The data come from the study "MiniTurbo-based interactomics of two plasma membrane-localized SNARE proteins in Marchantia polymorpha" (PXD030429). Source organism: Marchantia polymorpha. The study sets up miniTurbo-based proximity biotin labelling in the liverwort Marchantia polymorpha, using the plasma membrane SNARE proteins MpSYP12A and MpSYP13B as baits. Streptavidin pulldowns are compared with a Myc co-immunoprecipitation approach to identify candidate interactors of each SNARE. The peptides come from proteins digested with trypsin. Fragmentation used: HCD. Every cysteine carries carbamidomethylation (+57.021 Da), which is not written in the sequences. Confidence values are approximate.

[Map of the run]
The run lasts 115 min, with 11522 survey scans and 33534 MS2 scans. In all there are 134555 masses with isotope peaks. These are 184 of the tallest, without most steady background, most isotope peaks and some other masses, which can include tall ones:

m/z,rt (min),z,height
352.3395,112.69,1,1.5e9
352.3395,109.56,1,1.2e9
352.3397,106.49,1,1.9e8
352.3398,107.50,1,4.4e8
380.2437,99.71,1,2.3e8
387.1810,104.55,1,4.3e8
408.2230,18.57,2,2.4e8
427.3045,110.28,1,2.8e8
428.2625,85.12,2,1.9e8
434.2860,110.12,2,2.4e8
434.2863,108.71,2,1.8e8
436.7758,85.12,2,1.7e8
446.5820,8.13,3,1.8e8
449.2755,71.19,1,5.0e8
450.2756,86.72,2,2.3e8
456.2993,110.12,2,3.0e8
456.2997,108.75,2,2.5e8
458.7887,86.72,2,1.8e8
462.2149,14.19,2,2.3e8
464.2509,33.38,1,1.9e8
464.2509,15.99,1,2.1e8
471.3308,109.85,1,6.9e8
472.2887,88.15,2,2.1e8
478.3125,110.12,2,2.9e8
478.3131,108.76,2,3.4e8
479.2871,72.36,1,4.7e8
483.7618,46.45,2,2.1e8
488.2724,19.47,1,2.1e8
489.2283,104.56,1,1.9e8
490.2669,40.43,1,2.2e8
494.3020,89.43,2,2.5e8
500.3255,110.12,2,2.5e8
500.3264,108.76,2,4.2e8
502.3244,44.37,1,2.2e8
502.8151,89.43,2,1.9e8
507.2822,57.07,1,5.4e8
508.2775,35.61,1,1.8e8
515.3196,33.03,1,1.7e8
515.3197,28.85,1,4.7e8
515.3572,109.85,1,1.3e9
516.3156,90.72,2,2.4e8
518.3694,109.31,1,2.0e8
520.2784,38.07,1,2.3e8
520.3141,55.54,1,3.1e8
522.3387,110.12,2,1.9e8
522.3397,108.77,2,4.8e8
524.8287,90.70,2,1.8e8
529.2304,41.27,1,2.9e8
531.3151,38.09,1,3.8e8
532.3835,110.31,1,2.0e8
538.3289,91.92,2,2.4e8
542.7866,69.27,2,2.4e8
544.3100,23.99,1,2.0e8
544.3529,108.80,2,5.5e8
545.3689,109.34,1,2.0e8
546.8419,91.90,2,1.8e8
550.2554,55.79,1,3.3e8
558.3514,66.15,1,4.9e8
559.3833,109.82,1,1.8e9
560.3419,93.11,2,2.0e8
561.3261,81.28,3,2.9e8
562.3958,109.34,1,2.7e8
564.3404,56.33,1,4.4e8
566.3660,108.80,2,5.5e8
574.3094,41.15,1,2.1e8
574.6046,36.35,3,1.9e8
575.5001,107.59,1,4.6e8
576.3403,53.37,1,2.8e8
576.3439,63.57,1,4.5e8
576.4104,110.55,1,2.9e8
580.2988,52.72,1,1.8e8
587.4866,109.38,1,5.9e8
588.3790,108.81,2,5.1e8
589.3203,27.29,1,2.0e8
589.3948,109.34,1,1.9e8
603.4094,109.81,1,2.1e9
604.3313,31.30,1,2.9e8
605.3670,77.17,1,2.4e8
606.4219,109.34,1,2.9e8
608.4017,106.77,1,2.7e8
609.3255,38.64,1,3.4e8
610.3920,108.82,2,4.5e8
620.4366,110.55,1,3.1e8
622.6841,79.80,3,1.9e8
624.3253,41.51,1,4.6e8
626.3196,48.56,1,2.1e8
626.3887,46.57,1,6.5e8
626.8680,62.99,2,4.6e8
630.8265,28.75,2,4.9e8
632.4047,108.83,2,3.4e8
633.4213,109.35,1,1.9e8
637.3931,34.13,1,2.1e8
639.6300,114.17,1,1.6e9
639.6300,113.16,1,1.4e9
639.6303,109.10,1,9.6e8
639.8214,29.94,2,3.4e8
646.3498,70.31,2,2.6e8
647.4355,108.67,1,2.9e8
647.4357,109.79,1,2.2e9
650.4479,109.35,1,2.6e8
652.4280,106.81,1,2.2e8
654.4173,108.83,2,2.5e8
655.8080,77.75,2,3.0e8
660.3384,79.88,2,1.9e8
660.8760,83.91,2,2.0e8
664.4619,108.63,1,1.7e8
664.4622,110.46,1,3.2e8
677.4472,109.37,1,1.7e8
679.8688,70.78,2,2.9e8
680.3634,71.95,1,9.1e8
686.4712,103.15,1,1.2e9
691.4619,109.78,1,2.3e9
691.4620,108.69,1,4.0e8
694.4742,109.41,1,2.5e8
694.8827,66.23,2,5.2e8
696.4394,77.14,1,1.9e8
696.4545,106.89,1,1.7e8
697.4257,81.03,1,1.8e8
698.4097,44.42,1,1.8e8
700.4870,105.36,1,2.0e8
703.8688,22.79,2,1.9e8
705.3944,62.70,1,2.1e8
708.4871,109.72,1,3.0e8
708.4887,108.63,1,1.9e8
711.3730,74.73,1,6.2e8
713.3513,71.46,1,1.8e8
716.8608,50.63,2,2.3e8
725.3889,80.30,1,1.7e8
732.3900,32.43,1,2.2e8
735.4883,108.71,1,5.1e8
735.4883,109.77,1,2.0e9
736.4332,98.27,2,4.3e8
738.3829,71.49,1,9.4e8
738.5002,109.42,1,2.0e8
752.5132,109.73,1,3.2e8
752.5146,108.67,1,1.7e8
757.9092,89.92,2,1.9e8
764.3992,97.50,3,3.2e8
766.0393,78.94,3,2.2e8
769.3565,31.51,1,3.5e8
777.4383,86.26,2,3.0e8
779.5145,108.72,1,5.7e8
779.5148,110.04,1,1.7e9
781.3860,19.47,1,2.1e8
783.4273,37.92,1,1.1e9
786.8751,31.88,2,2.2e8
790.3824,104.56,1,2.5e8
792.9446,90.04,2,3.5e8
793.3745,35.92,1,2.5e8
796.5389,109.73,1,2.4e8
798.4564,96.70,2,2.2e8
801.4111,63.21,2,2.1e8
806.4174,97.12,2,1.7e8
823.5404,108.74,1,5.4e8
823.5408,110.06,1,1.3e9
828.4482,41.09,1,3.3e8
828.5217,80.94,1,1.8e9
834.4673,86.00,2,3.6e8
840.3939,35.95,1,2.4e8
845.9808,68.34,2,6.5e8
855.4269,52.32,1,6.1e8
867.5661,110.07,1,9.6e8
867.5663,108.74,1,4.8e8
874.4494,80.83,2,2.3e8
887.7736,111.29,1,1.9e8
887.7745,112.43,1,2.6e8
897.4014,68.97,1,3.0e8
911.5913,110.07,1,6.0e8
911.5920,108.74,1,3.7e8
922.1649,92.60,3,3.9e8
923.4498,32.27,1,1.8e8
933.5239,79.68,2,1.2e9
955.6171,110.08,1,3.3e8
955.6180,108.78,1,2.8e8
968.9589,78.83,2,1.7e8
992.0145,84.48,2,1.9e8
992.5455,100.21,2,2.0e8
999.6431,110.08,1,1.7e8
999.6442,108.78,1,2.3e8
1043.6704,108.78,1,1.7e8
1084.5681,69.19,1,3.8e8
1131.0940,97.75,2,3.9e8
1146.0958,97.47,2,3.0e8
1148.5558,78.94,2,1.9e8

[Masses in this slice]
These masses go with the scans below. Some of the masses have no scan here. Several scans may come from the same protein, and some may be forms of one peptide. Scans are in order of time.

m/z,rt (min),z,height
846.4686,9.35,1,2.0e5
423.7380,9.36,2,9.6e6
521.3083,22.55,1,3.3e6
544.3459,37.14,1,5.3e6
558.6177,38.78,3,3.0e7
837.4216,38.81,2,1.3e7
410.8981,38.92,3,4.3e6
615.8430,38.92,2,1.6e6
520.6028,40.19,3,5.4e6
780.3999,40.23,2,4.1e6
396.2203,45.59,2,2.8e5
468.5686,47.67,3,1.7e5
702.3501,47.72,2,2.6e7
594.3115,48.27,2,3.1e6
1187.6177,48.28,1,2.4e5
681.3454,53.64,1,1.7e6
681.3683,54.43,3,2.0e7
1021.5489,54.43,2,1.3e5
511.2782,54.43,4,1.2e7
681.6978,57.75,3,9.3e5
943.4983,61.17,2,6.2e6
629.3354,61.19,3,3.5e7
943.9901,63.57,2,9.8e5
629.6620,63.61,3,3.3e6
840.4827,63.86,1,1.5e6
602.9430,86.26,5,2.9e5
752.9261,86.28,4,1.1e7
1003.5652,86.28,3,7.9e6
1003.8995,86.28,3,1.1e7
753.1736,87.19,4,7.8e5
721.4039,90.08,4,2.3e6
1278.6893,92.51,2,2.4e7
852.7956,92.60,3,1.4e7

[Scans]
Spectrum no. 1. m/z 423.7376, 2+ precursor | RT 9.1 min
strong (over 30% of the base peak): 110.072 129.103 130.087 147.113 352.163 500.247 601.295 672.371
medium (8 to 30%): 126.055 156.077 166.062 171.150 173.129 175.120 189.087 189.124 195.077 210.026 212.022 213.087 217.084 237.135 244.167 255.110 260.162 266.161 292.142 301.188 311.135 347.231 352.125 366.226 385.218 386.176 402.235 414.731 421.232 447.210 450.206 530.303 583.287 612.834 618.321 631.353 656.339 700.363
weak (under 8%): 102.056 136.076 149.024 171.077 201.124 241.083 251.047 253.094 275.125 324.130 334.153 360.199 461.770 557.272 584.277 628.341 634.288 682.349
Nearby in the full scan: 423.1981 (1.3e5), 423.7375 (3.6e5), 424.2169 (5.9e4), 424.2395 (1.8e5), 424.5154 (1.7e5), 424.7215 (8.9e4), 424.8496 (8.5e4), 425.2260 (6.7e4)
Marked peaks:
* 147.113 = y1+
* 130.087 = y1-NH3+
* 129.103 = y1-H2O+
* 601.295 = b5+
* 500.247 = b4+
* 672.371 = a6+
* 700.363 = b6+
* 366.226 = y6++
* 583.287 = b5-H2O+
* 347.231 = y3+
* 385.218 = b3+
* 255.110 = b2-NH3+
* 414.731 = precursor-H2O++
* 682.349 = b6-H2O+
Peptide call: DRIDTVK
ID confidence: 90%
From: F-ATPase gamma subunit (Mp_5g19870, A0AAF6BK76)

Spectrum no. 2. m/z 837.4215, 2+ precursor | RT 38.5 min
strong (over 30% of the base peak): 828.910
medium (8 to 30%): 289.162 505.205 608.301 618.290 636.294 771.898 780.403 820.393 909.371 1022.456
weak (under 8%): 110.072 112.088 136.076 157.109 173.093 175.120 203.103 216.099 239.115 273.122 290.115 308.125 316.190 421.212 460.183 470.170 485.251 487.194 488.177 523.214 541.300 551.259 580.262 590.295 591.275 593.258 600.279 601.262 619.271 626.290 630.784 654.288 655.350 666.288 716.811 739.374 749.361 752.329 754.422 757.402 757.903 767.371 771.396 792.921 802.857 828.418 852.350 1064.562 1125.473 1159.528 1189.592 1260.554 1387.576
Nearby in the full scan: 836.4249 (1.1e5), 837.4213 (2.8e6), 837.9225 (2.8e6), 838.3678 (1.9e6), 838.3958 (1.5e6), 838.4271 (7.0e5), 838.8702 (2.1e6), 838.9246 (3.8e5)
Marked peaks:
* 828.910 = precursor-NH3++
* 771.898 = b14++ isotope
* 771.396 = b14++
* 593.258 = y5+
* 541.300 = b10++
* 828.418 = precursor-H2O++
* 1064.562 = b10-NH3+
* 485.251 = b4+
* 749.361 = y6+
* 1189.592 = y11+
* 754.422 = b7+
* 112.088 = R-NH3 immonium
* 655.350 = b6+
Peptide call: RAQEAVVNGRPFSEN
ID confidence: 80%
From: F-ATPase gamma subunit (Mp_5g19870, A0AAF6BK76), if the peptide is right

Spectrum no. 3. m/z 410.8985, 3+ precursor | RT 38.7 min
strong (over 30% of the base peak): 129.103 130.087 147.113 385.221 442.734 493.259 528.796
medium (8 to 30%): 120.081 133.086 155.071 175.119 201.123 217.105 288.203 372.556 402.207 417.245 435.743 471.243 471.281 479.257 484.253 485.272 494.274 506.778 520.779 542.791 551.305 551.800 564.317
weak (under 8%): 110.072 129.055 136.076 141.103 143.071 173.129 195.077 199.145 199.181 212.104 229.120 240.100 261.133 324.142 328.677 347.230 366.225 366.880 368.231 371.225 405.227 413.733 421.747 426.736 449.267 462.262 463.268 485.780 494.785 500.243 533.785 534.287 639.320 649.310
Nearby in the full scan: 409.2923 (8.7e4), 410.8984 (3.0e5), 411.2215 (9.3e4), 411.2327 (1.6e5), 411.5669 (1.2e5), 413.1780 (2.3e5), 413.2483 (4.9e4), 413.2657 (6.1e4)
Against scan 1, the neutral mass is about 384.21 Da heavier. The peaks in common include that scan's y1+, y3+ and y6++.
Marked peaks:
* 442.734 = b7++
* 129.103 = y1-H2O+
* 130.087 = y1-NH3+
* 493.259 = b8++
* 147.113 = y1+
* 385.221 = b3+
* 372.556 = y9+++
* 542.791 = b9++
* 484.253 = b8-H2O++
* 201.123 = a2+
* 347.230 = y3+
* 328.677 = b5++
* 405.227 = precursor-NH3+++
* 500.243 = b4+
* 462.262 = y4+
* 366.225 = y6++
* 639.320 = b5-NH3+
* 533.785 = b9-H2O++
* 229.120 = b2+
Peptide call: DLRDRIDTVK
ID confidence: 99%
From: F-ATPase gamma subunit (Mp_5g19870, A0AAF6BK76)

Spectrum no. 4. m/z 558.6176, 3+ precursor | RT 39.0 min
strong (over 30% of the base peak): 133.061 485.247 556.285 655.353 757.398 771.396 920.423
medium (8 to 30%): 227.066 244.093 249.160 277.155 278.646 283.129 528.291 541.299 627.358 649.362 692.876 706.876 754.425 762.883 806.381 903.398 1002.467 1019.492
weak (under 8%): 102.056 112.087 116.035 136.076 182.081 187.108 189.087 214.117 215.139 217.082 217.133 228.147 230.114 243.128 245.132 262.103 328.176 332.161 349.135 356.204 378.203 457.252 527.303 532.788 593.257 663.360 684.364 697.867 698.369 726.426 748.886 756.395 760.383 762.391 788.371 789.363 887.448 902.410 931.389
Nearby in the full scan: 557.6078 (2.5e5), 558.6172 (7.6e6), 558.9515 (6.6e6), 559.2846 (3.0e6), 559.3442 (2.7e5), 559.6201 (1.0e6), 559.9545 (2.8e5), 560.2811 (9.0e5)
Marked peaks:
* 133.061 = y1+
* 655.353 = b6+
* 556.285 = b5+
* 771.396 = b14++
* 920.423 = y8+
* 485.247 = b4+
* 627.358 = a6+
* 541.299 = b10++
* 903.398 = y8-NH3+
* 806.381 = y7+
* 1019.492 = y9+
* 278.646 = b5++
* 706.876 = b13++
* 244.093 = y2-H2O+
* 754.425 = b7+
* 762.883 = b14-NH3++
* 1002.467 = y9-NH3+
* 528.291 = a5+
* 593.257 = y5+
* 328.176 = int(NGR)
* 663.360 = b12++
* 102.056 = E immonium
* 243.128 = b4++
* 788.371 = y7-H2O+
* 217.082 = int(SE)
* 356.204 = b3+
* 726.426 = a7+
* 698.369 = b13-H2O++ isotope
* 697.867 = b13-H2O++
* 762.391 = b14-H2O++
* 214.117 = int(VN)
* 902.410 = y8-H2O+
* 116.035 = y1-NH3+
* 532.788 = b10-NH3++
* 189.087 = int(SE-CO)
* 332.161 = int(PFS)
* 457.252 = a4+
* 262.103 = y2+
* 112.087 = R-NH3 immonium
* 349.135 = y3+
* 228.147 = b2+
Peptide call: RAQEAVVNGRPFSEN
ID confidence: 99%
From: F-ATPase gamma subunit (Mp_5g19870, A0AAF6BK76)

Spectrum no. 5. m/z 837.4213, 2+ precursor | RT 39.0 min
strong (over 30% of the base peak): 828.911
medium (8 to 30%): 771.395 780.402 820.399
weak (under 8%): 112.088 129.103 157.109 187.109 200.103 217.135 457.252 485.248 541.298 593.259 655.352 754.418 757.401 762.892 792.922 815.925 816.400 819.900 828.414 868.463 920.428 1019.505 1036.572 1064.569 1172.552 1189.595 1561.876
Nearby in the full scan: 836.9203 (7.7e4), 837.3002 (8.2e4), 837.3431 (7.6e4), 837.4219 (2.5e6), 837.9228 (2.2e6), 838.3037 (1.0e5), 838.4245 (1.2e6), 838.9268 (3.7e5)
Same neutral mass as scan 4, in a different charge state and at about the same time. The peaks in common include that scan's b4+, b6+, b7+, b10++, b14++, y5+, y8+ and y9+.
Marked peaks:
* 828.911 = precursor-NH3++
* 771.395 = b14++
* 541.298 = b10++
* 485.248 = b4+
* 1064.569 = b10-NH3+
* 593.259 = y5+
* 828.414 = precursor-H2O++
* 754.418 = b7+
* 655.352 = b6+
* 1189.595 = y11+
* 762.892 = b14-NH3++
* 1019.505 = y9+
* 920.428 = y8+
* 868.463 = b8+
* 112.088 = R-NH3 immonium
* 200.103 = int(AQ)
* 457.252 = a4+
Peptide call: RAQEAVVNGRPFSEN
ID confidence: 90%
From: F-ATPase gamma subunit (Mp_5g19870, A0AAF6BK76)

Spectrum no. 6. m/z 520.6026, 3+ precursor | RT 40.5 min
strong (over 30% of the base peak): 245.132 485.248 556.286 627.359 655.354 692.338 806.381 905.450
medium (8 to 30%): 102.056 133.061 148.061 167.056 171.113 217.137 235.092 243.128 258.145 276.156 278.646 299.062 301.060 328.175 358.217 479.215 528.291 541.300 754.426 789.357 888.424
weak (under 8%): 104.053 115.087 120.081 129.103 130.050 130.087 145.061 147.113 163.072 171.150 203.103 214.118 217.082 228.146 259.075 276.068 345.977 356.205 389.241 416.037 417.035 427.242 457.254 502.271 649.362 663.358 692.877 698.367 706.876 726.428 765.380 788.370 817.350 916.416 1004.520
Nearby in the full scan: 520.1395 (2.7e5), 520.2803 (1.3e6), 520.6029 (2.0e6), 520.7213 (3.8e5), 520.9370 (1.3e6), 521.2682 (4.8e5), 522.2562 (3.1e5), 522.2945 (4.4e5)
Against scan 5, the neutral mass is about 114.04 Da lighter. Recurring here: scan 5's b4+, b6+, b7+ and b10++. Moved by the same mass: that scan's y5+ to 479.215 (y4+ here), y8+ to 806.381 (y7+ here), y9+ to 905.450 (y8+ here).
Marked peaks:
* 556.286 = b5+
* 655.354 = b6+
* 806.381 = y7+
* 485.248 = b4+
* 905.450 = y8+
* 627.359 = a6+
* 692.338 = y6+
* 148.061 = y1+
* 278.646 = b5++
* 171.113 = int(AV)
* 235.092 = y2+
* 479.215 = y4+
* 754.426 = b7+
* 328.175 = int(NGR)
* 789.357 = y7-NH3+
* 888.424 = y8-NH3+
* 243.128 = b4++
* 528.291 = a5+
* 541.300 = b10++
* 102.056 = E immonium
* 356.205 = b3+
* 120.081 = F immonium
* 130.050 = y1-H2O+
* 214.118 = int(VN)
* 726.428 = a7+
* 663.358 = b12++
* 1004.520 = y9+
* 706.876 = b13++
* 457.254 = a4+
* 217.082 = y2-H2O+
* 788.370 = y7-H2O+
* 228.146 = b2+
* 427.242 = int(VNGR)
* 698.367 = b13-NH3++
Peptide call: RAQEAVVNGRPFSE
ID confidence: 99%
From: F-ATPase gamma subunit (Mp_5g19870, A0AAF6BK76)

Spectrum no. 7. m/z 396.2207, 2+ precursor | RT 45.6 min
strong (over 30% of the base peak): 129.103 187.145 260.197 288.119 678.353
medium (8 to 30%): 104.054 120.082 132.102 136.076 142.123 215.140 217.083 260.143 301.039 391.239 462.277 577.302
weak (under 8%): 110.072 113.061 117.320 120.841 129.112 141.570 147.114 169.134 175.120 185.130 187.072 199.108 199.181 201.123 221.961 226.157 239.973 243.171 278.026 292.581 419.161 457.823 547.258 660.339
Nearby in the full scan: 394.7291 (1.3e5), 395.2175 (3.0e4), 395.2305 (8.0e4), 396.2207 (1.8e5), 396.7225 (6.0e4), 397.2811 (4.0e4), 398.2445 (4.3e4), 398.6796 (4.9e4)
Marked peaks:
* 187.145 = a2+
* 260.197 = y2+
* 288.119 = int(TDA)
* 678.353 = y6+
* 577.302 = y5+
* 260.143 = int(MK)
* 215.140 = b2+
* 462.277 = y4+
* 104.054 = M immonium
* 217.083 = int(TD)
* 391.239 = y3+
* 132.102 = y1+
* 660.339 = b6+
* 243.171 = y2-NH3+
* 187.072 = int(DA)
* 419.161 = int(TDAM)
Peptide call: ITDAMKL
ID confidence: 99%
From: F-ATPase gamma subunit (Mp_5g19870, A0AAF6BK76)

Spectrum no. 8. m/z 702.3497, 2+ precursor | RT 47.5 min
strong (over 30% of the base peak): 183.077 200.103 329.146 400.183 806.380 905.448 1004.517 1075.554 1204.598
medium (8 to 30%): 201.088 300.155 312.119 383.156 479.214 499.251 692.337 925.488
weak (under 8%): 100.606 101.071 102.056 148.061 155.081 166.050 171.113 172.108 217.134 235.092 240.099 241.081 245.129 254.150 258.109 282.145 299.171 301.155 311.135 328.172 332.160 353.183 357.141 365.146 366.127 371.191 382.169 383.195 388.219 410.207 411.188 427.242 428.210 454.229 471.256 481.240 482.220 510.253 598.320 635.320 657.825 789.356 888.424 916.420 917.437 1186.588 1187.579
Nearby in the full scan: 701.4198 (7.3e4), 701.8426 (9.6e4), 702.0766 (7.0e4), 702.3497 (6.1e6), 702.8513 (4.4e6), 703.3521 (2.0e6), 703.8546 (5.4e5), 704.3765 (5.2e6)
Against scan 6, this peptide measures about 156.10 Da lighter. The peaks in common include that scan's y1+, y2+, y4+, y6+, y7+, y8+ and y9+. Moved by the same mass: that scan's b3+ to 200.103 (b2+ here), b4+ to 329.146 (b3+ here), b5+ to 400.183 (b4+ here), b6+ to 499.251 (b5+ here), b7+ to 598.320 (b6+ here).
Marked peaks:
* 200.103 = b2+
* 905.448 = y8+
* 806.380 = y7+
* 329.146 = b3+
* 183.077 = b2-NH3+
* 1004.517 = y9+
* 1204.598 = y11+
* 1075.554 = y10+
* 400.183 = b4+
* 692.337 = y6+
* 312.119 = b3-NH3+
* 479.214 = y4+
* 499.251 = b5+
* 300.155 = int(EAV)
* 383.156 = b4-NH3+
* 201.088 = int(EA)
* 925.488 = b9+
* 258.109 = int(QE)
* 471.256 = a5+
* 245.129 = int(PF)
* 235.092 = y2+
* 217.134 = int(PF-CO)
* 172.108 = a2+
* 282.145 = int(EAV-H2O)
* 101.071 = Q immonium
* 427.242 = int(VNGR)
* 888.424 = y8-NH3+
* 657.825 = y12-H2O++
* 789.356 = y7-NH3+
* 1187.579 = y11-NH3+
* 171.113 = int(AV)
* 311.135 = b3-H2O+
* 1186.588 = y11-H2O+
* 328.172 = int(NGR)
* 148.061 = y1+
* 635.320 = y5+
* 481.240 = b5-H2O+
* 482.220 = b5-NH3+
* 598.320 = b6+
* 332.160 = int(PFS)
* 382.169 = b4-H2O+
* 301.155 = a3+
* 240.099 = int(QE-H2O)
* 102.056 = E immonium
Peptide call: AQEAVVNGRPFSE
ID confidence: 99%
From: F-ATPase gamma subunit (Mp_5g19870, A0AAF6BK76)

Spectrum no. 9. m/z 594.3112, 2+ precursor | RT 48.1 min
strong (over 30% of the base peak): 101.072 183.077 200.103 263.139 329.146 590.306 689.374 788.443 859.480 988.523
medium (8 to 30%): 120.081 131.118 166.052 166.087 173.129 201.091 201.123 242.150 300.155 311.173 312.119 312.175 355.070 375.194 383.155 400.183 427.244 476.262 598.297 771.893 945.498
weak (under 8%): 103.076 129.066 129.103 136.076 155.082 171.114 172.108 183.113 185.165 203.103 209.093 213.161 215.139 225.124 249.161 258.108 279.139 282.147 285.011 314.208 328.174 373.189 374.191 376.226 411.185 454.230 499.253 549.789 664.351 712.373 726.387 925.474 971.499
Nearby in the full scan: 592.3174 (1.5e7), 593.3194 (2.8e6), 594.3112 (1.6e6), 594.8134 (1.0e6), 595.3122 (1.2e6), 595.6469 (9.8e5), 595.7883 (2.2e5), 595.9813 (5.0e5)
Compared with scan 8, this peptide measures about 216.08 Da lighter. The peaks in common include that scan's b2+, b3+, b4+ and b5+. Shifted by that mass: scan 8's y4+ to 263.139 (y2+ here), y6+ to 476.262 (y4+ here), y7+ to 590.306 (y5+ here), y8+ to 689.374 (y6+ here), y9+ to 788.443 (y7+ here).
Marked peaks:
* 263.139 = y2+
* 101.072 = Q immonium
* 200.103 = b2+
* 689.374 = y6+
* 988.523 = y9+
* 183.077 = b2-NH3+
* 859.480 = y8+
* 788.443 = y7+
* 590.306 = y5+
* 329.146 = b3+
* 400.183 = b4+
* 166.087 = y1+
* 476.262 = y4+
* 312.119 = b3-NH3+
* 120.081 = F immonium
* 300.155 = int(EAV)
* 383.155 = b4-NH3+
* 427.244 = int(VNGR)
* 172.108 = a2+
* 258.108 = int(QE)
* 549.789 = y10-H2O++
* 499.253 = b5+
* 282.147 = int(EAV-H2O)
* 171.114 = int(AV)
* 971.499 = y9-NH3+
* 328.174 = int(NGR)
Peptide call: AQEAVVNGRPF
ID confidence: 99%
From: F-ATPase gamma subunit (Mp_5g19870, A0AAF6BK76)

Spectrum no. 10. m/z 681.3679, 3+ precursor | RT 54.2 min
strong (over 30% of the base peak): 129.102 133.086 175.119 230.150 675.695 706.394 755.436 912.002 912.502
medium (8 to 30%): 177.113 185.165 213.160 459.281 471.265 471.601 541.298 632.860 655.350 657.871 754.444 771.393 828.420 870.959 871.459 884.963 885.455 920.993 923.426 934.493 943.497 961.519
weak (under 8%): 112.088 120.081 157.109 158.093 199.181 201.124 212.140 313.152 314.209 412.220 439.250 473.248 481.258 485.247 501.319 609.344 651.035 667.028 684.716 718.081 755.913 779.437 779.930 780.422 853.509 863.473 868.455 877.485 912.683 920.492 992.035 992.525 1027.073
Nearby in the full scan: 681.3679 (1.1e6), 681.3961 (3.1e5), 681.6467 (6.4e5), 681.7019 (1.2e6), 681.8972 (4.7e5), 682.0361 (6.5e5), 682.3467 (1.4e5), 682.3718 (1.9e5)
Compared with scan 4, the neutral mass is about 368.25 Da heavier. Shared peaks include that scan's b4+, b6+, b10++ and b14++. Moved by the same mass: that scan's y1+ to 501.319 (y4+ here), y5+ to 961.519 (y8+ here).
Marked peaks:
* 675.695 = precursor-NH3+++
* 175.119 = y1+
* 541.298 = b10++
* 961.519 = y8+
* 828.420 = b15++
* 655.350 = b6+
* 934.493 = b17++
* 771.393 = b14++
* 943.497 = y17++
* 884.963 = b16++
* 485.247 = b4+
* 157.109 = y1-H2O+
* 481.258 = y8++
* 112.088 = R-NH3 immonium
* 501.319 = y4+
* 779.437 = y14++
* 120.081 = F immonium
* 158.093 = y1-NH3+
* 868.455 = b8+
Peptide call: RAQEAVVNGRPFSENLVR
ID confidence: 99%
From: F-ATPase gamma subunit (Mp_5g19870, A0AAF6BK76)

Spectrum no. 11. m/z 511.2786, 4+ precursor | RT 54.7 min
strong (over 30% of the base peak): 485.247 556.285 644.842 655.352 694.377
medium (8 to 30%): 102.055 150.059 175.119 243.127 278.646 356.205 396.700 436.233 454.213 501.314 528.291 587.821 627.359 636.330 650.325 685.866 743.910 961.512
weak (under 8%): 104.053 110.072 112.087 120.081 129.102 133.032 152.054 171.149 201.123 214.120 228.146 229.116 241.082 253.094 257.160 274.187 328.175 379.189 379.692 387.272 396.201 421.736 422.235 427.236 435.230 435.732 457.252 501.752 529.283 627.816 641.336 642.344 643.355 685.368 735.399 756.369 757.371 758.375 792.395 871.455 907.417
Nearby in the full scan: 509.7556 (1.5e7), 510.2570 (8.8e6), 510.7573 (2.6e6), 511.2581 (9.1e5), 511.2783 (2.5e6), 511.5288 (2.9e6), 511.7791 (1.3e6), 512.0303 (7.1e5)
The same neutral mass as scan 10, at another charge and at about the same time. Recurring here: scan 10's b4+, b6+, y1+, y4+ and y8+.
Marked peaks:
* 644.842 = y11++
* 694.377 = y12++
* 556.285 = b5+
* 485.247 = b4+
* 655.352 = b6+
* 743.910 = y13++
* 587.821 = y10++
* 627.359 = a6+
* 175.119 = y1+
* 961.512 = y8+
* 356.205 = b3+
* 528.291 = a5+
* 278.646 = b5++
* 636.330 = y11-NH3++
* 243.127 = b4++
* 685.866 = y12-NH3++
* 102.055 = E immonium
* 501.314 = y4+
* 457.252 = a4+
* 228.146 = b2+
* 274.187 = y2+
* 328.175 = int(NGR)
* 735.399 = y13-NH3++
* 214.120 = int(VN)
* 257.160 = y2-NH3+
* 120.081 = F immonium
* 685.368 = y12-H2O++
* 387.272 = y3+
* 112.087 = R-NH3 immonium
Peptide call: RAQEAVVNGRPFSENLVR
ID confidence: 99%
From: F-ATPase gamma subunit (Mp_5g19870, A0AAF6BK76)

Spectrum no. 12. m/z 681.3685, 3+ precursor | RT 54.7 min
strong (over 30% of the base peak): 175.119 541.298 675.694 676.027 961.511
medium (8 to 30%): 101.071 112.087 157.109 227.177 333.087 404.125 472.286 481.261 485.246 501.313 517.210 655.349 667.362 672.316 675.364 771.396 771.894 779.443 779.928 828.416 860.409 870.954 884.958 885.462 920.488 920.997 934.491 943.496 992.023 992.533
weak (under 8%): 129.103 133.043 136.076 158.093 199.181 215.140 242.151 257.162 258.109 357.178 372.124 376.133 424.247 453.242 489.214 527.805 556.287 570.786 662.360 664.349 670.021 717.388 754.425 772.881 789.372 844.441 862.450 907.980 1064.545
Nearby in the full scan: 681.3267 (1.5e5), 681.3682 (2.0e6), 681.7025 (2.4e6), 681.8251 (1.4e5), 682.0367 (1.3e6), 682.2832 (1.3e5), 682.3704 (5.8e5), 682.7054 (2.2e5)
Same neutral mass as scan 11, in a different charge state and at about the same time. Recurring here: scan 11's b4+, b5+, b6+, y1+, y4+ and y8+.
Marked peaks:
* 676.027 = precursor-NH3+++ isotope
* 675.694 = precursor-NH3+++
* 175.119 = y1+
* 541.298 = b10++
* 961.511 = y8+
* 828.416 = b15++
* 934.491 = b17++
* 885.462 = b16++ isotope
* 771.894 = b14++ isotope
* 884.958 = b16++
* 655.349 = b6+
* 771.396 = b14++
* 943.496 = y17++
* 501.313 = y4+
* 675.364 = precursor-H2O+++
* 485.246 = b4+
* 481.261 = y8++
* 157.109 = y1-H2O+
* 112.087 = R-NH3 immonium
* 101.071 = Q immonium
* 158.093 = y1-NH3+
* 257.162 = y2-NH3+
* 556.287 = b5+
* 754.425 = b7+
* 258.109 = int(QE)
* 717.388 = y6+
* 907.980 = y16++
* 357.178 = int(ENL)
Peptide call: RAQEAVVNGRPFSENLVR
ID confidence: 99%
From: F-ATPase gamma subunit (Mp_5g19870, A0AAF6BK76)

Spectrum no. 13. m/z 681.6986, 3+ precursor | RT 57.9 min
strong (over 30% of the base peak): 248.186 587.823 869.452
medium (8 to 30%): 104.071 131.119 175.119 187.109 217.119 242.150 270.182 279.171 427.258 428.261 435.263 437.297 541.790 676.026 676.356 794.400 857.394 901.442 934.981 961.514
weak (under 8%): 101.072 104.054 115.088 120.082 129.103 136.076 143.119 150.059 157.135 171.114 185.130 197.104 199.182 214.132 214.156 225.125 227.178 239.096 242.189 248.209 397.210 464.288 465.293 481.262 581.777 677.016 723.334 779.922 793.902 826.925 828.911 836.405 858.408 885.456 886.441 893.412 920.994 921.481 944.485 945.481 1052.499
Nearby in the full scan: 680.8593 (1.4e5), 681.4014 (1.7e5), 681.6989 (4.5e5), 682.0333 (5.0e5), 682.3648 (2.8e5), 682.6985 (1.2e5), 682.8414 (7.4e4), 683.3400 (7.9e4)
Compared with scan 11, this peptide measures about 0.99 Da heavier. Shared peaks include that scan's y1+, y8+ and y10++.
Marked peaks:
* 587.823 = y10++
* 869.452 = b8+
* 175.119 = y1+
* 676.356 = precursor-NH3+++ isotope
* 270.182 = int(AVV)
* 541.790 = b10++
* 961.514 = y8+
* 934.981 = b17++
* 676.026 = precursor-NH3+++
* 120.082 = F immonium
* 101.072 = Q immonium
* 779.922 = y14++
* 828.911 = b15++
* 885.456 = b16++
* 944.485 = y8-NH3+
* 481.262 = y8++
Peptide call: RAQEAVVN[+0.9840]GRPFSENLVR
ID confidence: 70%
From: F-ATPase gamma subunit (Mp_5g19870, A0AAF6BK76), if the peptide is right

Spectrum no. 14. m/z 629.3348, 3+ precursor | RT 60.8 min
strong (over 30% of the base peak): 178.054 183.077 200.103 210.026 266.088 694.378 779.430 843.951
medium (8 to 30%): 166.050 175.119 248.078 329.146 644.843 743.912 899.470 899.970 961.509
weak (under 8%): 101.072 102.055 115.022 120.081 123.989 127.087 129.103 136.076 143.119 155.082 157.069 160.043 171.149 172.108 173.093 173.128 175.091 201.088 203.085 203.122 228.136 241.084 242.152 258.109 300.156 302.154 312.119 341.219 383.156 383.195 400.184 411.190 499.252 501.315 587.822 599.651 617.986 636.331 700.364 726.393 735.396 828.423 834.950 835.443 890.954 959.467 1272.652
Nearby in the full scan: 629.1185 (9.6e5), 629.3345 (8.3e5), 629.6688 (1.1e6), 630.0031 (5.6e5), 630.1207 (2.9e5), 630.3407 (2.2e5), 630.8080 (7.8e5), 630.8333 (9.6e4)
Compared with scan 10, this peptide measures about 156.10 Da lighter. The peaks in common include scan 10's y1+, y4+, y8+ and y14++. Moved by the same mass: scan 10's b4+ to 329.146 (b3+ here), b6+ to 499.252 (b5+ here).
Marked peaks:
* 843.951 = y15++
* 200.103 = b2+
* 779.430 = y14++
* 183.077 = b2-NH3+
* 694.378 = y12++
* 743.912 = y13++
* 644.843 = y11++
* 175.119 = y1+
* 899.970 = y16-NH3++ isotope
* 329.146 = b3+
* 899.470 = y16-NH3++
* 961.509 = y8+
* 587.822 = y10++
* 312.119 = b3-NH3+
* 835.443 = y15-NH3++
* 400.184 = b4+
* 700.364 = y6-NH3+
* 201.088 = int(EA)
* 834.950 = y15-H2O++
* 300.156 = int(EAV)
* 172.108 = a2+
* 501.315 = y4+
* 383.156 = b4-NH3+
* 258.109 = int(QE)
* 120.081 = F immonium
* 499.252 = b5+
* 101.072 = Q immonium
* 735.396 = y13-NH3++
* 102.055 = E immonium
* 636.331 = y11-NH3++
* 173.093 = int(EA-CO)
* 228.136 = int(NL)
Peptide call: AQEAVVNGRPFSENLVR
ID confidence: 99%
From: F-ATPase gamma subunit (Mp_5g19870, A0AAF6BK76)

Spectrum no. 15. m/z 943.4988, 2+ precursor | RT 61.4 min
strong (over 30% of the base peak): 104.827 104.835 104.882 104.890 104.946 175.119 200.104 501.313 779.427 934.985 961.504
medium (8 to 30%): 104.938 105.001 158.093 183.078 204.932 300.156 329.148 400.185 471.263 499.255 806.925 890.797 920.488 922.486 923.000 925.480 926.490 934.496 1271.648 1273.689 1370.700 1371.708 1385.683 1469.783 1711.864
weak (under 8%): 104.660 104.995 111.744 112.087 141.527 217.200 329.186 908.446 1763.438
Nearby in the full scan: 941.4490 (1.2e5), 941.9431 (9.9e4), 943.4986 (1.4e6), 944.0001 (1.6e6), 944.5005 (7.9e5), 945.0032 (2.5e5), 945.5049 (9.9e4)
The same neutral mass as scan 14, in a different charge state. Recurring here: scan 14's b2+, b3+, b4+, b5+, y1+, y4+, y8+ and y14++.
Marked peaks:
* 175.119 = y1+
* 934.985 = precursor-NH3++
* 779.427 = y14++
* 501.313 = y4+
* 200.104 = b2+
* 961.504 = y8+
* 329.148 = b3+
* 934.496 = precursor-H2O++
* 400.185 = b4+
* 499.255 = b5+
* 1711.864 = b16+
* 183.078 = b2-NH3+
* 1271.648 = y11-NH3+
* 1371.708 = y12-NH3+ isotope
* 925.480 = b9+
* 1385.683 = b13+
* 1469.783 = y13-NH3+
* 1370.700 = y12-NH3+
* 300.156 = int(EAV)
* 158.093 = y1-NH3+
* 908.446 = b9-NH3+
* 112.087 = R-NH3 immonium
Peptide call: AQEAVVNGRPFSENLVR
ID confidence: 90%
From: F-ATPase gamma subunit (Mp_5g19870, A0AAF6BK76)

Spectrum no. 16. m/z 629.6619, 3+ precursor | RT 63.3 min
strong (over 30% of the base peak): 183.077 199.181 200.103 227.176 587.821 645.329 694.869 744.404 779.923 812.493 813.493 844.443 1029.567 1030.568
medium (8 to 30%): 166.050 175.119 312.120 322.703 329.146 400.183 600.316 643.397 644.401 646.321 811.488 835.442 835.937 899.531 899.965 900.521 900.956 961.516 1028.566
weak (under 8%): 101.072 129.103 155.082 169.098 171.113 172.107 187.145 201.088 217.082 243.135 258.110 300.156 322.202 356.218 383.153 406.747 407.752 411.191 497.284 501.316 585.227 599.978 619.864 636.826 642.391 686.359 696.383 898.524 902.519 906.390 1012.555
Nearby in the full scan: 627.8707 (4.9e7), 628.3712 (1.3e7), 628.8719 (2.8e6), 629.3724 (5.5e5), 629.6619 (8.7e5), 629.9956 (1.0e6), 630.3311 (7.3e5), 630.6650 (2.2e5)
Compared with scan 15, this peptide measures about 0.98 Da heavier. The peaks in common include that scan's b2+, b3+, b4+, y1+, y4+ and y8+. Moved by the same mass, divided by the ion's charge: scan 15's y14++ to 779.923.
Marked peaks:
* 587.821 = y10++
* 844.443 = y15++
* 200.103 = b2+
* 694.869 = y12++
* 779.923 = y14++
* 645.329 = y11++
* 183.077 = b2-NH3+
* 744.404 = y13++
* 329.146 = b3+
* 175.119 = y1+
* 961.516 = y8+
* 899.965 = y16-NH3++
* 835.937 = y15-NH3++
* 312.120 = b3-NH3+
* 400.183 = b4+
* 835.442 = y15-H2O++
* 201.088 = int(EA)
* 172.107 = a2+
* 383.153 = b4-NH3+
* 258.110 = int(QE)
* 300.156 = int(EAV)
* 501.316 = y4+
* 217.082 = int(SE)
* 636.826 = y11-NH3++
* 686.359 = y12-NH3++
* 101.072 = Q immonium
* 171.113 = int(AV)
Peptide call: AQEAVVN[+0.9840]GRPFSENLVR
ID confidence: 99%
From: F-ATPase gamma subunit (Mp_5g19870, A0AAF6BK76)

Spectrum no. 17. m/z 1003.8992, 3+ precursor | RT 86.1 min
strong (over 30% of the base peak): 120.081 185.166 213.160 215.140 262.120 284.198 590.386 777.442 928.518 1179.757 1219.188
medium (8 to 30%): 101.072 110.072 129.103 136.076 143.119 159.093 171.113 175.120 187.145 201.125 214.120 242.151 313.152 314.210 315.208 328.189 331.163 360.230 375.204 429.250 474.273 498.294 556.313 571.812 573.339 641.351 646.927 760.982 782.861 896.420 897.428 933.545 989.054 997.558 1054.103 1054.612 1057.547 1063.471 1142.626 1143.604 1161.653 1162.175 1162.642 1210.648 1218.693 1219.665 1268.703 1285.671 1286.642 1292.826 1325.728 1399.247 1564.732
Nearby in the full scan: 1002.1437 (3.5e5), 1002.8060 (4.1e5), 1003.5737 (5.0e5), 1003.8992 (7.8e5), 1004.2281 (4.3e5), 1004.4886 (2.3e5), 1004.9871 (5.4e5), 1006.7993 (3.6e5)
Marked peaks:
* 215.140 = int(LT)
* 185.166 = a2+
* 213.160 = b2+
* 1219.188 = y21++
* 120.081 = F immonium
* 590.386 = y10++
* 1179.757 = y10+
* 262.120 = int(FN)
* 1161.653 = y20++
* 474.273 = b4+
* 1054.612 = y18++ isotope
* 101.072 = Q immonium
* 933.545 = y16++
* 1325.728 = y23++
* 1399.247 = y24++
* 129.103 = y1-H2O+
* 997.558 = y17++
* 1268.703 = y22++
* 1210.648 = y21-NH3++
* 375.204 = int(LFN)
* 1054.103 = y18++
* 573.339 = b5+
* 360.230 = b3+
* 1292.826 = y11+
* 760.982 = y13++
* 989.054 = y17-NH3++
* 646.927 = y11++
* 242.151 = int(QL)
* 214.120 = int(NV)
* 187.145 = int(LT-CO)
* 556.313 = b5-NH3+
Peptide call: VLFNVN[+0.9840]SQLQTEDIDIPLTQIRPVKK
ID confidence: 75%
Runners-up: VLFNVNSQLQTEDIDIPLTQIRPVKK as its M+1 isotope (10%)
The 1 Da shift has two readings: isotope or deamidation.
From: F-ATPase gamma subunit (Mp_5g19870, A0AAF6BK76)

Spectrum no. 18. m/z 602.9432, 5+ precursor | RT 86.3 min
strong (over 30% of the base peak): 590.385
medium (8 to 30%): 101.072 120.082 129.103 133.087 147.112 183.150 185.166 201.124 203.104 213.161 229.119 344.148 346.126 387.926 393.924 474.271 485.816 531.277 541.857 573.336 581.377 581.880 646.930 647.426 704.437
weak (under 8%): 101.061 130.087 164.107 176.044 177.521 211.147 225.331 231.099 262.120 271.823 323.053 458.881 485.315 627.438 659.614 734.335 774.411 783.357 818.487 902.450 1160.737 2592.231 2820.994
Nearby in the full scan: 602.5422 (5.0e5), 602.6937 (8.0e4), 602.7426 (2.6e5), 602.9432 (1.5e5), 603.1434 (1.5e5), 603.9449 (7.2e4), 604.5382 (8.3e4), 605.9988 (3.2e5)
Marked peaks:
* 590.385 = y10++
* 393.924 = y10+++
* 185.166 = a2+
* 213.161 = b2+
* 120.082 = F immonium
* 704.437 = y12++
* 344.148 = int(DID)
* 129.103 = y1-H2O+
* 201.124 = int(DI-CO)
* 346.126 = int(TED)
* 203.104 = int(TE-CO)
* 647.426 = y11++ isotope
* 581.880 = y10-NH3++
* 101.072 = Q immonium
* 485.816 = y8++ isotope
* 541.857 = y9++
* 474.271 = b4+
* 229.119 = int(DI)
* 581.377 = y10-H2O++
* 573.336 = b5+
* 147.112 = y1+
* 646.930 = y11++
* 818.487 = y14++
* 485.315 = y8++
* 231.099 = int(TE)
* 130.087 = y1-NH3+
* 627.438 = y5+
* 774.411 = b7+
* 262.120 = int(FN)
Peptide call: VLFNVNSQLQTEDIDIPLTQIRPVKK as its M+2 isotope
ID confidence: 90%
From: F-ATPase gamma subunit (Mp_5g19870, A0AAF6BK76)

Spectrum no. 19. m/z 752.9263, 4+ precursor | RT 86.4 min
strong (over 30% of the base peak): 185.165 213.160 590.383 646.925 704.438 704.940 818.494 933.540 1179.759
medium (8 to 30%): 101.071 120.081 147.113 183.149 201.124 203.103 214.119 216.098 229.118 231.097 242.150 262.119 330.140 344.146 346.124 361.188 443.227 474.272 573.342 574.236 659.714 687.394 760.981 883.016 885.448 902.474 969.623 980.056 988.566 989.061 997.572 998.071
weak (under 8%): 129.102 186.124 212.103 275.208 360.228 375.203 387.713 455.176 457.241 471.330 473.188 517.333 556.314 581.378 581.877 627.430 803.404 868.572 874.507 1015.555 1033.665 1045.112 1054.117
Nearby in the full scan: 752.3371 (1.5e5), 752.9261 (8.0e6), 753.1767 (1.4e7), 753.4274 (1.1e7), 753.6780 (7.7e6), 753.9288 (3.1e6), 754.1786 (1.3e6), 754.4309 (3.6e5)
Marked peaks:
* 590.383 = y10++
* 185.165 = a2+
* 213.160 = b2+
* 933.540 = y16++
* 704.940 = y12++ isotope
* 704.438 = y12++
* 1179.759 = y10+
* 818.494 = y14++
* 646.925 = y11++
* 120.081 = F immonium
* 262.119 = int(FN)
* 760.981 = y13++
* 101.071 = Q immonium
* 883.016 = y15++
* 344.146 = int(DID)
* 989.061 = y17-NH3++
* 346.124 = int(TED)
* 573.342 = b5+
* 201.124 = int(DI-CO)
* 902.474 = b8+
* 242.150 = int(QL)
* 474.272 = b4+
* 998.071 = y17++ isotope
* 147.113 = y1+
* 231.097 = int(TE)
* 885.448 = b8-NH3+
* 443.227 = int(NSQL)
* 969.623 = y8+
* 997.572 = y17++
* 229.118 = int(DI)
* 216.098 = int(SQ)
* 330.140 = int(NSQ)
* 361.188 = int(FNV)
* 214.119 = int(NV)
* 988.566 = y17-H2O++
* 203.103 = int(TE-CO)
* 360.228 = b3+
* 129.102 = y1-H2O+
* 473.188 = int(EDID)
* 1054.117 = y18++
* 627.430 = y5+
* 186.124 = int(NV-CO)
* 1015.555 = b9+
* 471.330 = y4+
* 556.314 = b5-NH3+
* 581.877 = y10-H2O++ isotope
* 375.203 = int(LFN)
* 457.241 = b4-NH3+
* 874.507 = y15-NH3++
* 581.378 = y10-H2O++
* 868.572 = y7+
* 275.208 = y2+
* 1045.112 = y18-H2O++
Peptide call: VLFNVNSQLQTEDIDIPLTQIRPVKK
ID confidence: 99%
From: F-ATPase gamma subunit (Mp_5g19870, A0AAF6BK76)

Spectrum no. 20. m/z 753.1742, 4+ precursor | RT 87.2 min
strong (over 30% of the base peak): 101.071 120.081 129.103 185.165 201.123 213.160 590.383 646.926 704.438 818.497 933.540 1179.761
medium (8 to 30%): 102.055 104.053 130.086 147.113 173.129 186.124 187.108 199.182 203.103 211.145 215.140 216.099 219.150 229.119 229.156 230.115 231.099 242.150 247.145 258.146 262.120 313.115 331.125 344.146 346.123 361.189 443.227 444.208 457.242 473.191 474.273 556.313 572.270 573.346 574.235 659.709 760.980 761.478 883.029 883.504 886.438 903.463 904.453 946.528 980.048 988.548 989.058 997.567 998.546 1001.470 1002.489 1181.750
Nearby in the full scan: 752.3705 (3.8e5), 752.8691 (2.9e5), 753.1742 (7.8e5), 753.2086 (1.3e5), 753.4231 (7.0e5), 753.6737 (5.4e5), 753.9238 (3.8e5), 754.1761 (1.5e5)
Marked peaks:
* 590.383 = y10++
* 185.165 = a2+
* 933.540 = y16++
* 213.160 = b2+
* 120.081 = F immonium
* 704.438 = y12++
* 1179.761 = y10+
* 818.497 = y14++
* 129.103 = y1-H2O+
* 646.926 = y11++
* 101.071 = Q immonium
* 201.123 = int(DI-CO)
* 262.120 = int(FN)
* 761.478 = y13++ isotope
* 344.146 = int(DID)
* 474.273 = b4+
* 147.113 = y1+
* 346.123 = int(TED)
* 229.119 = int(DI)
* 760.980 = y13++
* 989.058 = y17-NH3++
* 997.567 = y17++
* 573.346 = b5+
* 242.150 = int(QL)
* 231.099 = int(TE)
* 556.313 = b5-NH3+
* 473.191 = int(EDID)
* 102.055 = E immonium
* 361.189 = int(FNV)
* 230.115 = int(QT)
* 203.103 = int(TE-CO)
* 215.140 = int(LT)
* 211.145 = int(IP)
* 457.242 = b4-NH3+
* 443.227 = int(NSQL)
* 130.086 = y1-NH3+
* 216.099 = int(SQ)
Peptide call: VLFNVNSQLQTEDIDIPLTQIRPVKK as its M+1 isotope
ID confidence: 40%
Runners-up: VLFNVN[+0.9840]SQLQTEDIDIPLTQIRPVKK (35%); VLFNVNSQ[+0.9840]LQTEDIDIPLTQIRPVKK (15%)
The 1 Da shift has two readings: isotope or deamidation.
From: F-ATPase gamma subunit (Mp_5g19870, A0AAF6BK76)

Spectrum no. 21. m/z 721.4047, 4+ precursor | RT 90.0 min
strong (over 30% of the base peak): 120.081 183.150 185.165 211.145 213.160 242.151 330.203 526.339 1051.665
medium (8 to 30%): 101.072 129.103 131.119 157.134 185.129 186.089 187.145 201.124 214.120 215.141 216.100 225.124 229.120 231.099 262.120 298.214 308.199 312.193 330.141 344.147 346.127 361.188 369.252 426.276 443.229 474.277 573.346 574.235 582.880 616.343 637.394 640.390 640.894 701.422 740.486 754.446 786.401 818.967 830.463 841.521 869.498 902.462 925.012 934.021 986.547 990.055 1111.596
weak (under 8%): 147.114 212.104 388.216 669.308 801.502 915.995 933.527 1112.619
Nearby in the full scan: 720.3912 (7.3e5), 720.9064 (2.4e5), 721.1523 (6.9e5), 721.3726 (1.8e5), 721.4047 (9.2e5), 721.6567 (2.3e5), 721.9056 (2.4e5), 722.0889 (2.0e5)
Marked peaks:
* 1051.665 = y9+
* 185.165 = a2+
* 526.339 = y9++
* 213.160 = b2+
* 120.081 = F immonium
* 869.498 = y15++
* 312.193 = int(PLT)
* 101.072 = Q immonium
* 582.880 = y10++
* 925.012 = y16-NH3++
* 344.147 = int(DID)
* 841.521 = y7+
* 474.277 = b4+
* 818.967 = y14++
* 754.446 = y13++
* 573.346 = b5+
* 346.127 = int(TED)
* 990.055 = y17++
* 129.103 = y1-H2O+
* 934.021 = y16++ isotope
* 640.894 = y11++ isotope
* 330.141 = int(NSQ)
* 902.462 = b8+
* 361.188 = int(FNV)
* 640.390 = y11++
* 443.229 = int(NSQL)
* 740.486 = y6+
* 933.527 = y16++
* 147.114 = y1+
Peptide call: VLFNVNSQLQTEDIDIPLTQIRPVK as its M+2 isotope
ID confidence: 98%
From: F-ATPase gamma subunit (Mp_5g19870, A0AAF6BK76)

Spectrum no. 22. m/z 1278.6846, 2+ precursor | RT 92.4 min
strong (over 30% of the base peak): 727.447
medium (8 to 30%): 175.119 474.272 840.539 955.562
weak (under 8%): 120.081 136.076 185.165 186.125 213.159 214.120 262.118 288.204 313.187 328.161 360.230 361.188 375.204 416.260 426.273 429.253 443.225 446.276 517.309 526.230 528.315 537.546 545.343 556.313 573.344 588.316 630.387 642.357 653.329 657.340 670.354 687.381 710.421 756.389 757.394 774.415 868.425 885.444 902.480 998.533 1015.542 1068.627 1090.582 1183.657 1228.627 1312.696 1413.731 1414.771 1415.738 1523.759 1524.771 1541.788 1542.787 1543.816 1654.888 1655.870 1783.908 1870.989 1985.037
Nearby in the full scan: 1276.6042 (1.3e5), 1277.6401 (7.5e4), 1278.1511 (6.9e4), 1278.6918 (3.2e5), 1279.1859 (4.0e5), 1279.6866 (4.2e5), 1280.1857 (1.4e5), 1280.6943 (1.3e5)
Against scan 19, the neutral mass is about 452.32 Da lighter. Recurring here: that scan's b2+, b3+, b4+, b5+, b8+ and b9+. Shifted by that mass: that scan's y7+ to 416.260 (y3+ here), y8+ to 517.309 (y4+ here), y10+ to 727.447 (y6+ here).
Marked peaks:
* 727.447 = y6+
* 840.539 = y7+
* 474.272 = b4+
* 175.119 = y1+
* 955.562 = y8+
* 262.118 = int(FN)
* 573.344 = b5+
* 213.159 = b2+
* 517.309 = y4+
* 416.260 = y3+
* 1183.657 = y10+
* 214.120 = int(NV)
* 120.081 = F immonium
* 1413.731 = y12+
* 446.276 = a4+
* 288.204 = y2+
* 1068.627 = y9+
* 375.204 = int(LFN)
* 361.188 = int(FNV)
* 1015.542 = b9+
* 1312.696 = y11+
* 885.444 = b8-NH3+
* 185.165 = a2+
* 360.230 = b3+
* 186.125 = int(NV-CO)
* 687.381 = b6+
* 998.533 = b9-NH3+
* 774.415 = b7+
* 1654.888 = y14+
* 545.343 = a5+
* 443.225 = int(NSQL)
* 902.480 = b8+
* 556.313 = b5-NH3+
* 757.394 = b7-NH3+
* 1524.771 = y13-NH3+
* 756.389 = b7-H2O+
* 670.354 = b6-NH3+
* 710.421 = y6-NH3+
* 1541.788 = y13+
* 1090.582 = y19-NH3++
* 630.387 = y5+
* 328.161 = int(NVN)
Peptide call: VLFNVNSQLQTEDIDIPLTQIR
ID confidence: 99%
From: F-ATPase gamma subunit (Mp_5g19870, A0AAF6BK76)

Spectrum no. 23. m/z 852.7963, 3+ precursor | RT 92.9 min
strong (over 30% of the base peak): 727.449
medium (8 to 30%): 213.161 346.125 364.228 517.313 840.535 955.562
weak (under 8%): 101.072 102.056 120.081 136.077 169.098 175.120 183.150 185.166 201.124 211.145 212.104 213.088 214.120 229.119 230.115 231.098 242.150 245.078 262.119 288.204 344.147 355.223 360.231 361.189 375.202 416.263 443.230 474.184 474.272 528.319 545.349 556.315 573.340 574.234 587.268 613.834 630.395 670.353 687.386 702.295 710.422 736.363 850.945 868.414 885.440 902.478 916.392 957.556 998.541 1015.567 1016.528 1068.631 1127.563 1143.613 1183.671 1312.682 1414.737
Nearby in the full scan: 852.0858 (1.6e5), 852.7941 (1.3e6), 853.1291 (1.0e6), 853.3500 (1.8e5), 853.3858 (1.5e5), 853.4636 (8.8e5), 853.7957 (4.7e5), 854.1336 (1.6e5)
The same neutral mass as scan 22, at another charge. The peaks in common include scan 22's y2+, y3+, y4+, y5+, y6+, y7+, y8+ and y10+.
Marked peaks:
* 727.449 = y6+
* 955.562 = y8+
* 364.228 = y6++
* 840.535 = y7+
* 346.125 = int(TED)
* 213.161 = b2+
* 517.313 = y4+
* 573.340 = b5+
* 185.166 = a2+
* 1183.671 = y10+
* 120.081 = F immonium
* 201.124 = int(DI-CO)
* 262.119 = int(FN)
* 474.272 = b4+
* 229.119 = int(DI)
* 1015.567 = b9+
* 902.478 = b8+
* 231.098 = int(TE)
* 242.150 = int(QL)
* 998.541 = b9-NH3+
* 101.072 = Q immonium
* 175.120 = y1+
* 183.150 = int(IP-CO)
* 355.223 = y6-H2O++
* 630.395 = y5+
* 344.147 = int(DID)
* 416.263 = y3+
* 556.315 = b5-NH3+
* 885.440 = b8-NH3+
* 474.184 = int(QTED)
* 211.145 = int(IP)
* 1143.613 = b10+
* 360.231 = b3+
* 710.422 = y6-NH3+
* 361.189 = int(FNV)
* 443.230 = int(NSQL)
* 375.202 = int(LFN)
* 230.115 = int(QT)
* 214.120 = int(NV)
* 670.353 = b6-NH3+
* 213.088 = int(TE-H2O)
* 245.078 = int(ED)
* 288.204 = y2+
* 687.386 = b6+
* 545.349 = a5+
* 102.056 = E immonium
* 212.104 = int(QT-H2O)
Peptide call: VLFNVNSQLQTEDIDIPLTQIR
ID confidence: 99%
From: F-ATPase gamma subunit (Mp_5g19870, A0AAF6BK76)

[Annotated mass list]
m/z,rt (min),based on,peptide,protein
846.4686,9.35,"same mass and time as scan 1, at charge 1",DRIDTVK,F-ATPase gamma subunit (A0AAF6BK76)
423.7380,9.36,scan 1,DRIDTVK,F-ATPase gamma subunit (A0AAF6BK76)
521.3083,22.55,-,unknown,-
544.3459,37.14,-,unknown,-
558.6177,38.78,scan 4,RAQEAVVNGRPFSEN,F-ATPase gamma subunit (A0AAF6BK76)
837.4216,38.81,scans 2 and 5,RAQEAVVNGRPFSEN,F-ATPase gamma subunit (A0AAF6BK76)
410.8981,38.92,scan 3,DLRDRIDTVK,F-ATPase gamma subunit (A0AAF6BK76)
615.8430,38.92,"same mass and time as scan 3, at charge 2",DLRDRIDTVK,F-ATPase gamma subunit (A0AAF6BK76)
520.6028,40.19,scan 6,RAQEAVVNGRPFSE,F-ATPase gamma subunit (A0AAF6BK76)
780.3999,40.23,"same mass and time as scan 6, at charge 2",RAQEAVVNGRPFSE,F-ATPase gamma subunit (A0AAF6BK76)
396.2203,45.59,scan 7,ITDAMKL,F-ATPase gamma subunit (A0AAF6BK76)
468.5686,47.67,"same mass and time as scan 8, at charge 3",AQEAVVNGRPFSE,F-ATPase gamma subunit (A0AAF6BK76)
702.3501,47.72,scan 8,AQEAVVNGRPFSE,F-ATPase gamma subunit (A0AAF6BK76)
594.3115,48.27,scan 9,AQEAVVNGRPF,F-ATPase gamma subunit (A0AAF6BK76)
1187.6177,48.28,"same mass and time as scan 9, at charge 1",AQEAVVNGRPF,F-ATPase gamma subunit (A0AAF6BK76)
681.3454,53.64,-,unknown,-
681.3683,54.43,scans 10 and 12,RAQEAVVNGRPFSENLVR,F-ATPase gamma subunit (A0AAF6BK76)
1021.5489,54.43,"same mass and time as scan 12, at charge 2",RAQEAVVNGRPFSENLVR,F-ATPase gamma subunit (A0AAF6BK76)
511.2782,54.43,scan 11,RAQEAVVNGRPFSENLVR,F-ATPase gamma subunit (A0AAF6BK76)
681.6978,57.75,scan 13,RAQEAVVN[+0.9840]GRPFSENLVR (uncertain),"F-ATPase gamma subunit (A0AAF6BK76), if the peptide is right"
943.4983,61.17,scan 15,AQEAVVNGRPFSENLVR,F-ATPase gamma subunit (A0AAF6BK76)
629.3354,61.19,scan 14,AQEAVVNGRPFSENLVR,F-ATPase gamma subunit (A0AAF6BK76)
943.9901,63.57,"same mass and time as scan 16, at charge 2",AQEAVVN[+0.9840]GRPFSENLVR,F-ATPase gamma subunit (A0AAF6BK76)
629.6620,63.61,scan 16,AQEAVVN[+0.9840]GRPFSENLVR,F-ATPase gamma subunit (A0AAF6BK76)
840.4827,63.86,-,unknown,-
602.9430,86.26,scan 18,VLFNVNSQLQTEDIDIPLTQIRPVKK as its M+2 isotope,F-ATPase gamma subunit (A0AAF6BK76)
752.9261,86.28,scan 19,VLFNVNSQLQTEDIDIPLTQIRPVKK,F-ATPase gamma subunit (A0AAF6BK76)
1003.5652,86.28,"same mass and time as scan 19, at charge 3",VLFNVNSQLQTEDIDIPLTQIRPVKK,F-ATPase gamma subunit (A0AAF6BK76)
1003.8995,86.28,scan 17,VLFNVN[+0.9840]SQLQTEDIDIPLTQIRPVKK (uncertain),F-ATPase gamma subunit (A0AAF6BK76)
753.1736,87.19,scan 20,VLFNVNSQLQTEDIDIPLTQIRPVKK as its M+1 isotope (uncertain),F-ATPase gamma subunit (A0AAF6BK76)
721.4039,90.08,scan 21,VLFNVNSQLQTEDIDIPLTQIRPVK as its M+2 isotope,F-ATPase gamma subunit (A0AAF6BK76)
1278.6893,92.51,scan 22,VLFNVNSQLQTEDIDIPLTQIR,F-ATPase gamma subunit (A0AAF6BK76)
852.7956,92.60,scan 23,VLFNVNSQLQTEDIDIPLTQIR,F-ATPase gamma subunit (A0AAF6BK76)

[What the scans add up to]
- Scans 1, 3, 4, 5, 6, 7, 8, 9, 10, 11, 12, 14, 15, 16, 17, 18, 19, 20, 21, 22 and 23: 12 peptides of F-ATPase gamma subunit (Mp_5g19870, A0AAF6BK76). These scans cover residues 66-75, 80-86 and 94-137 of its 384 residues. Scans 2 and 13 may belong here too.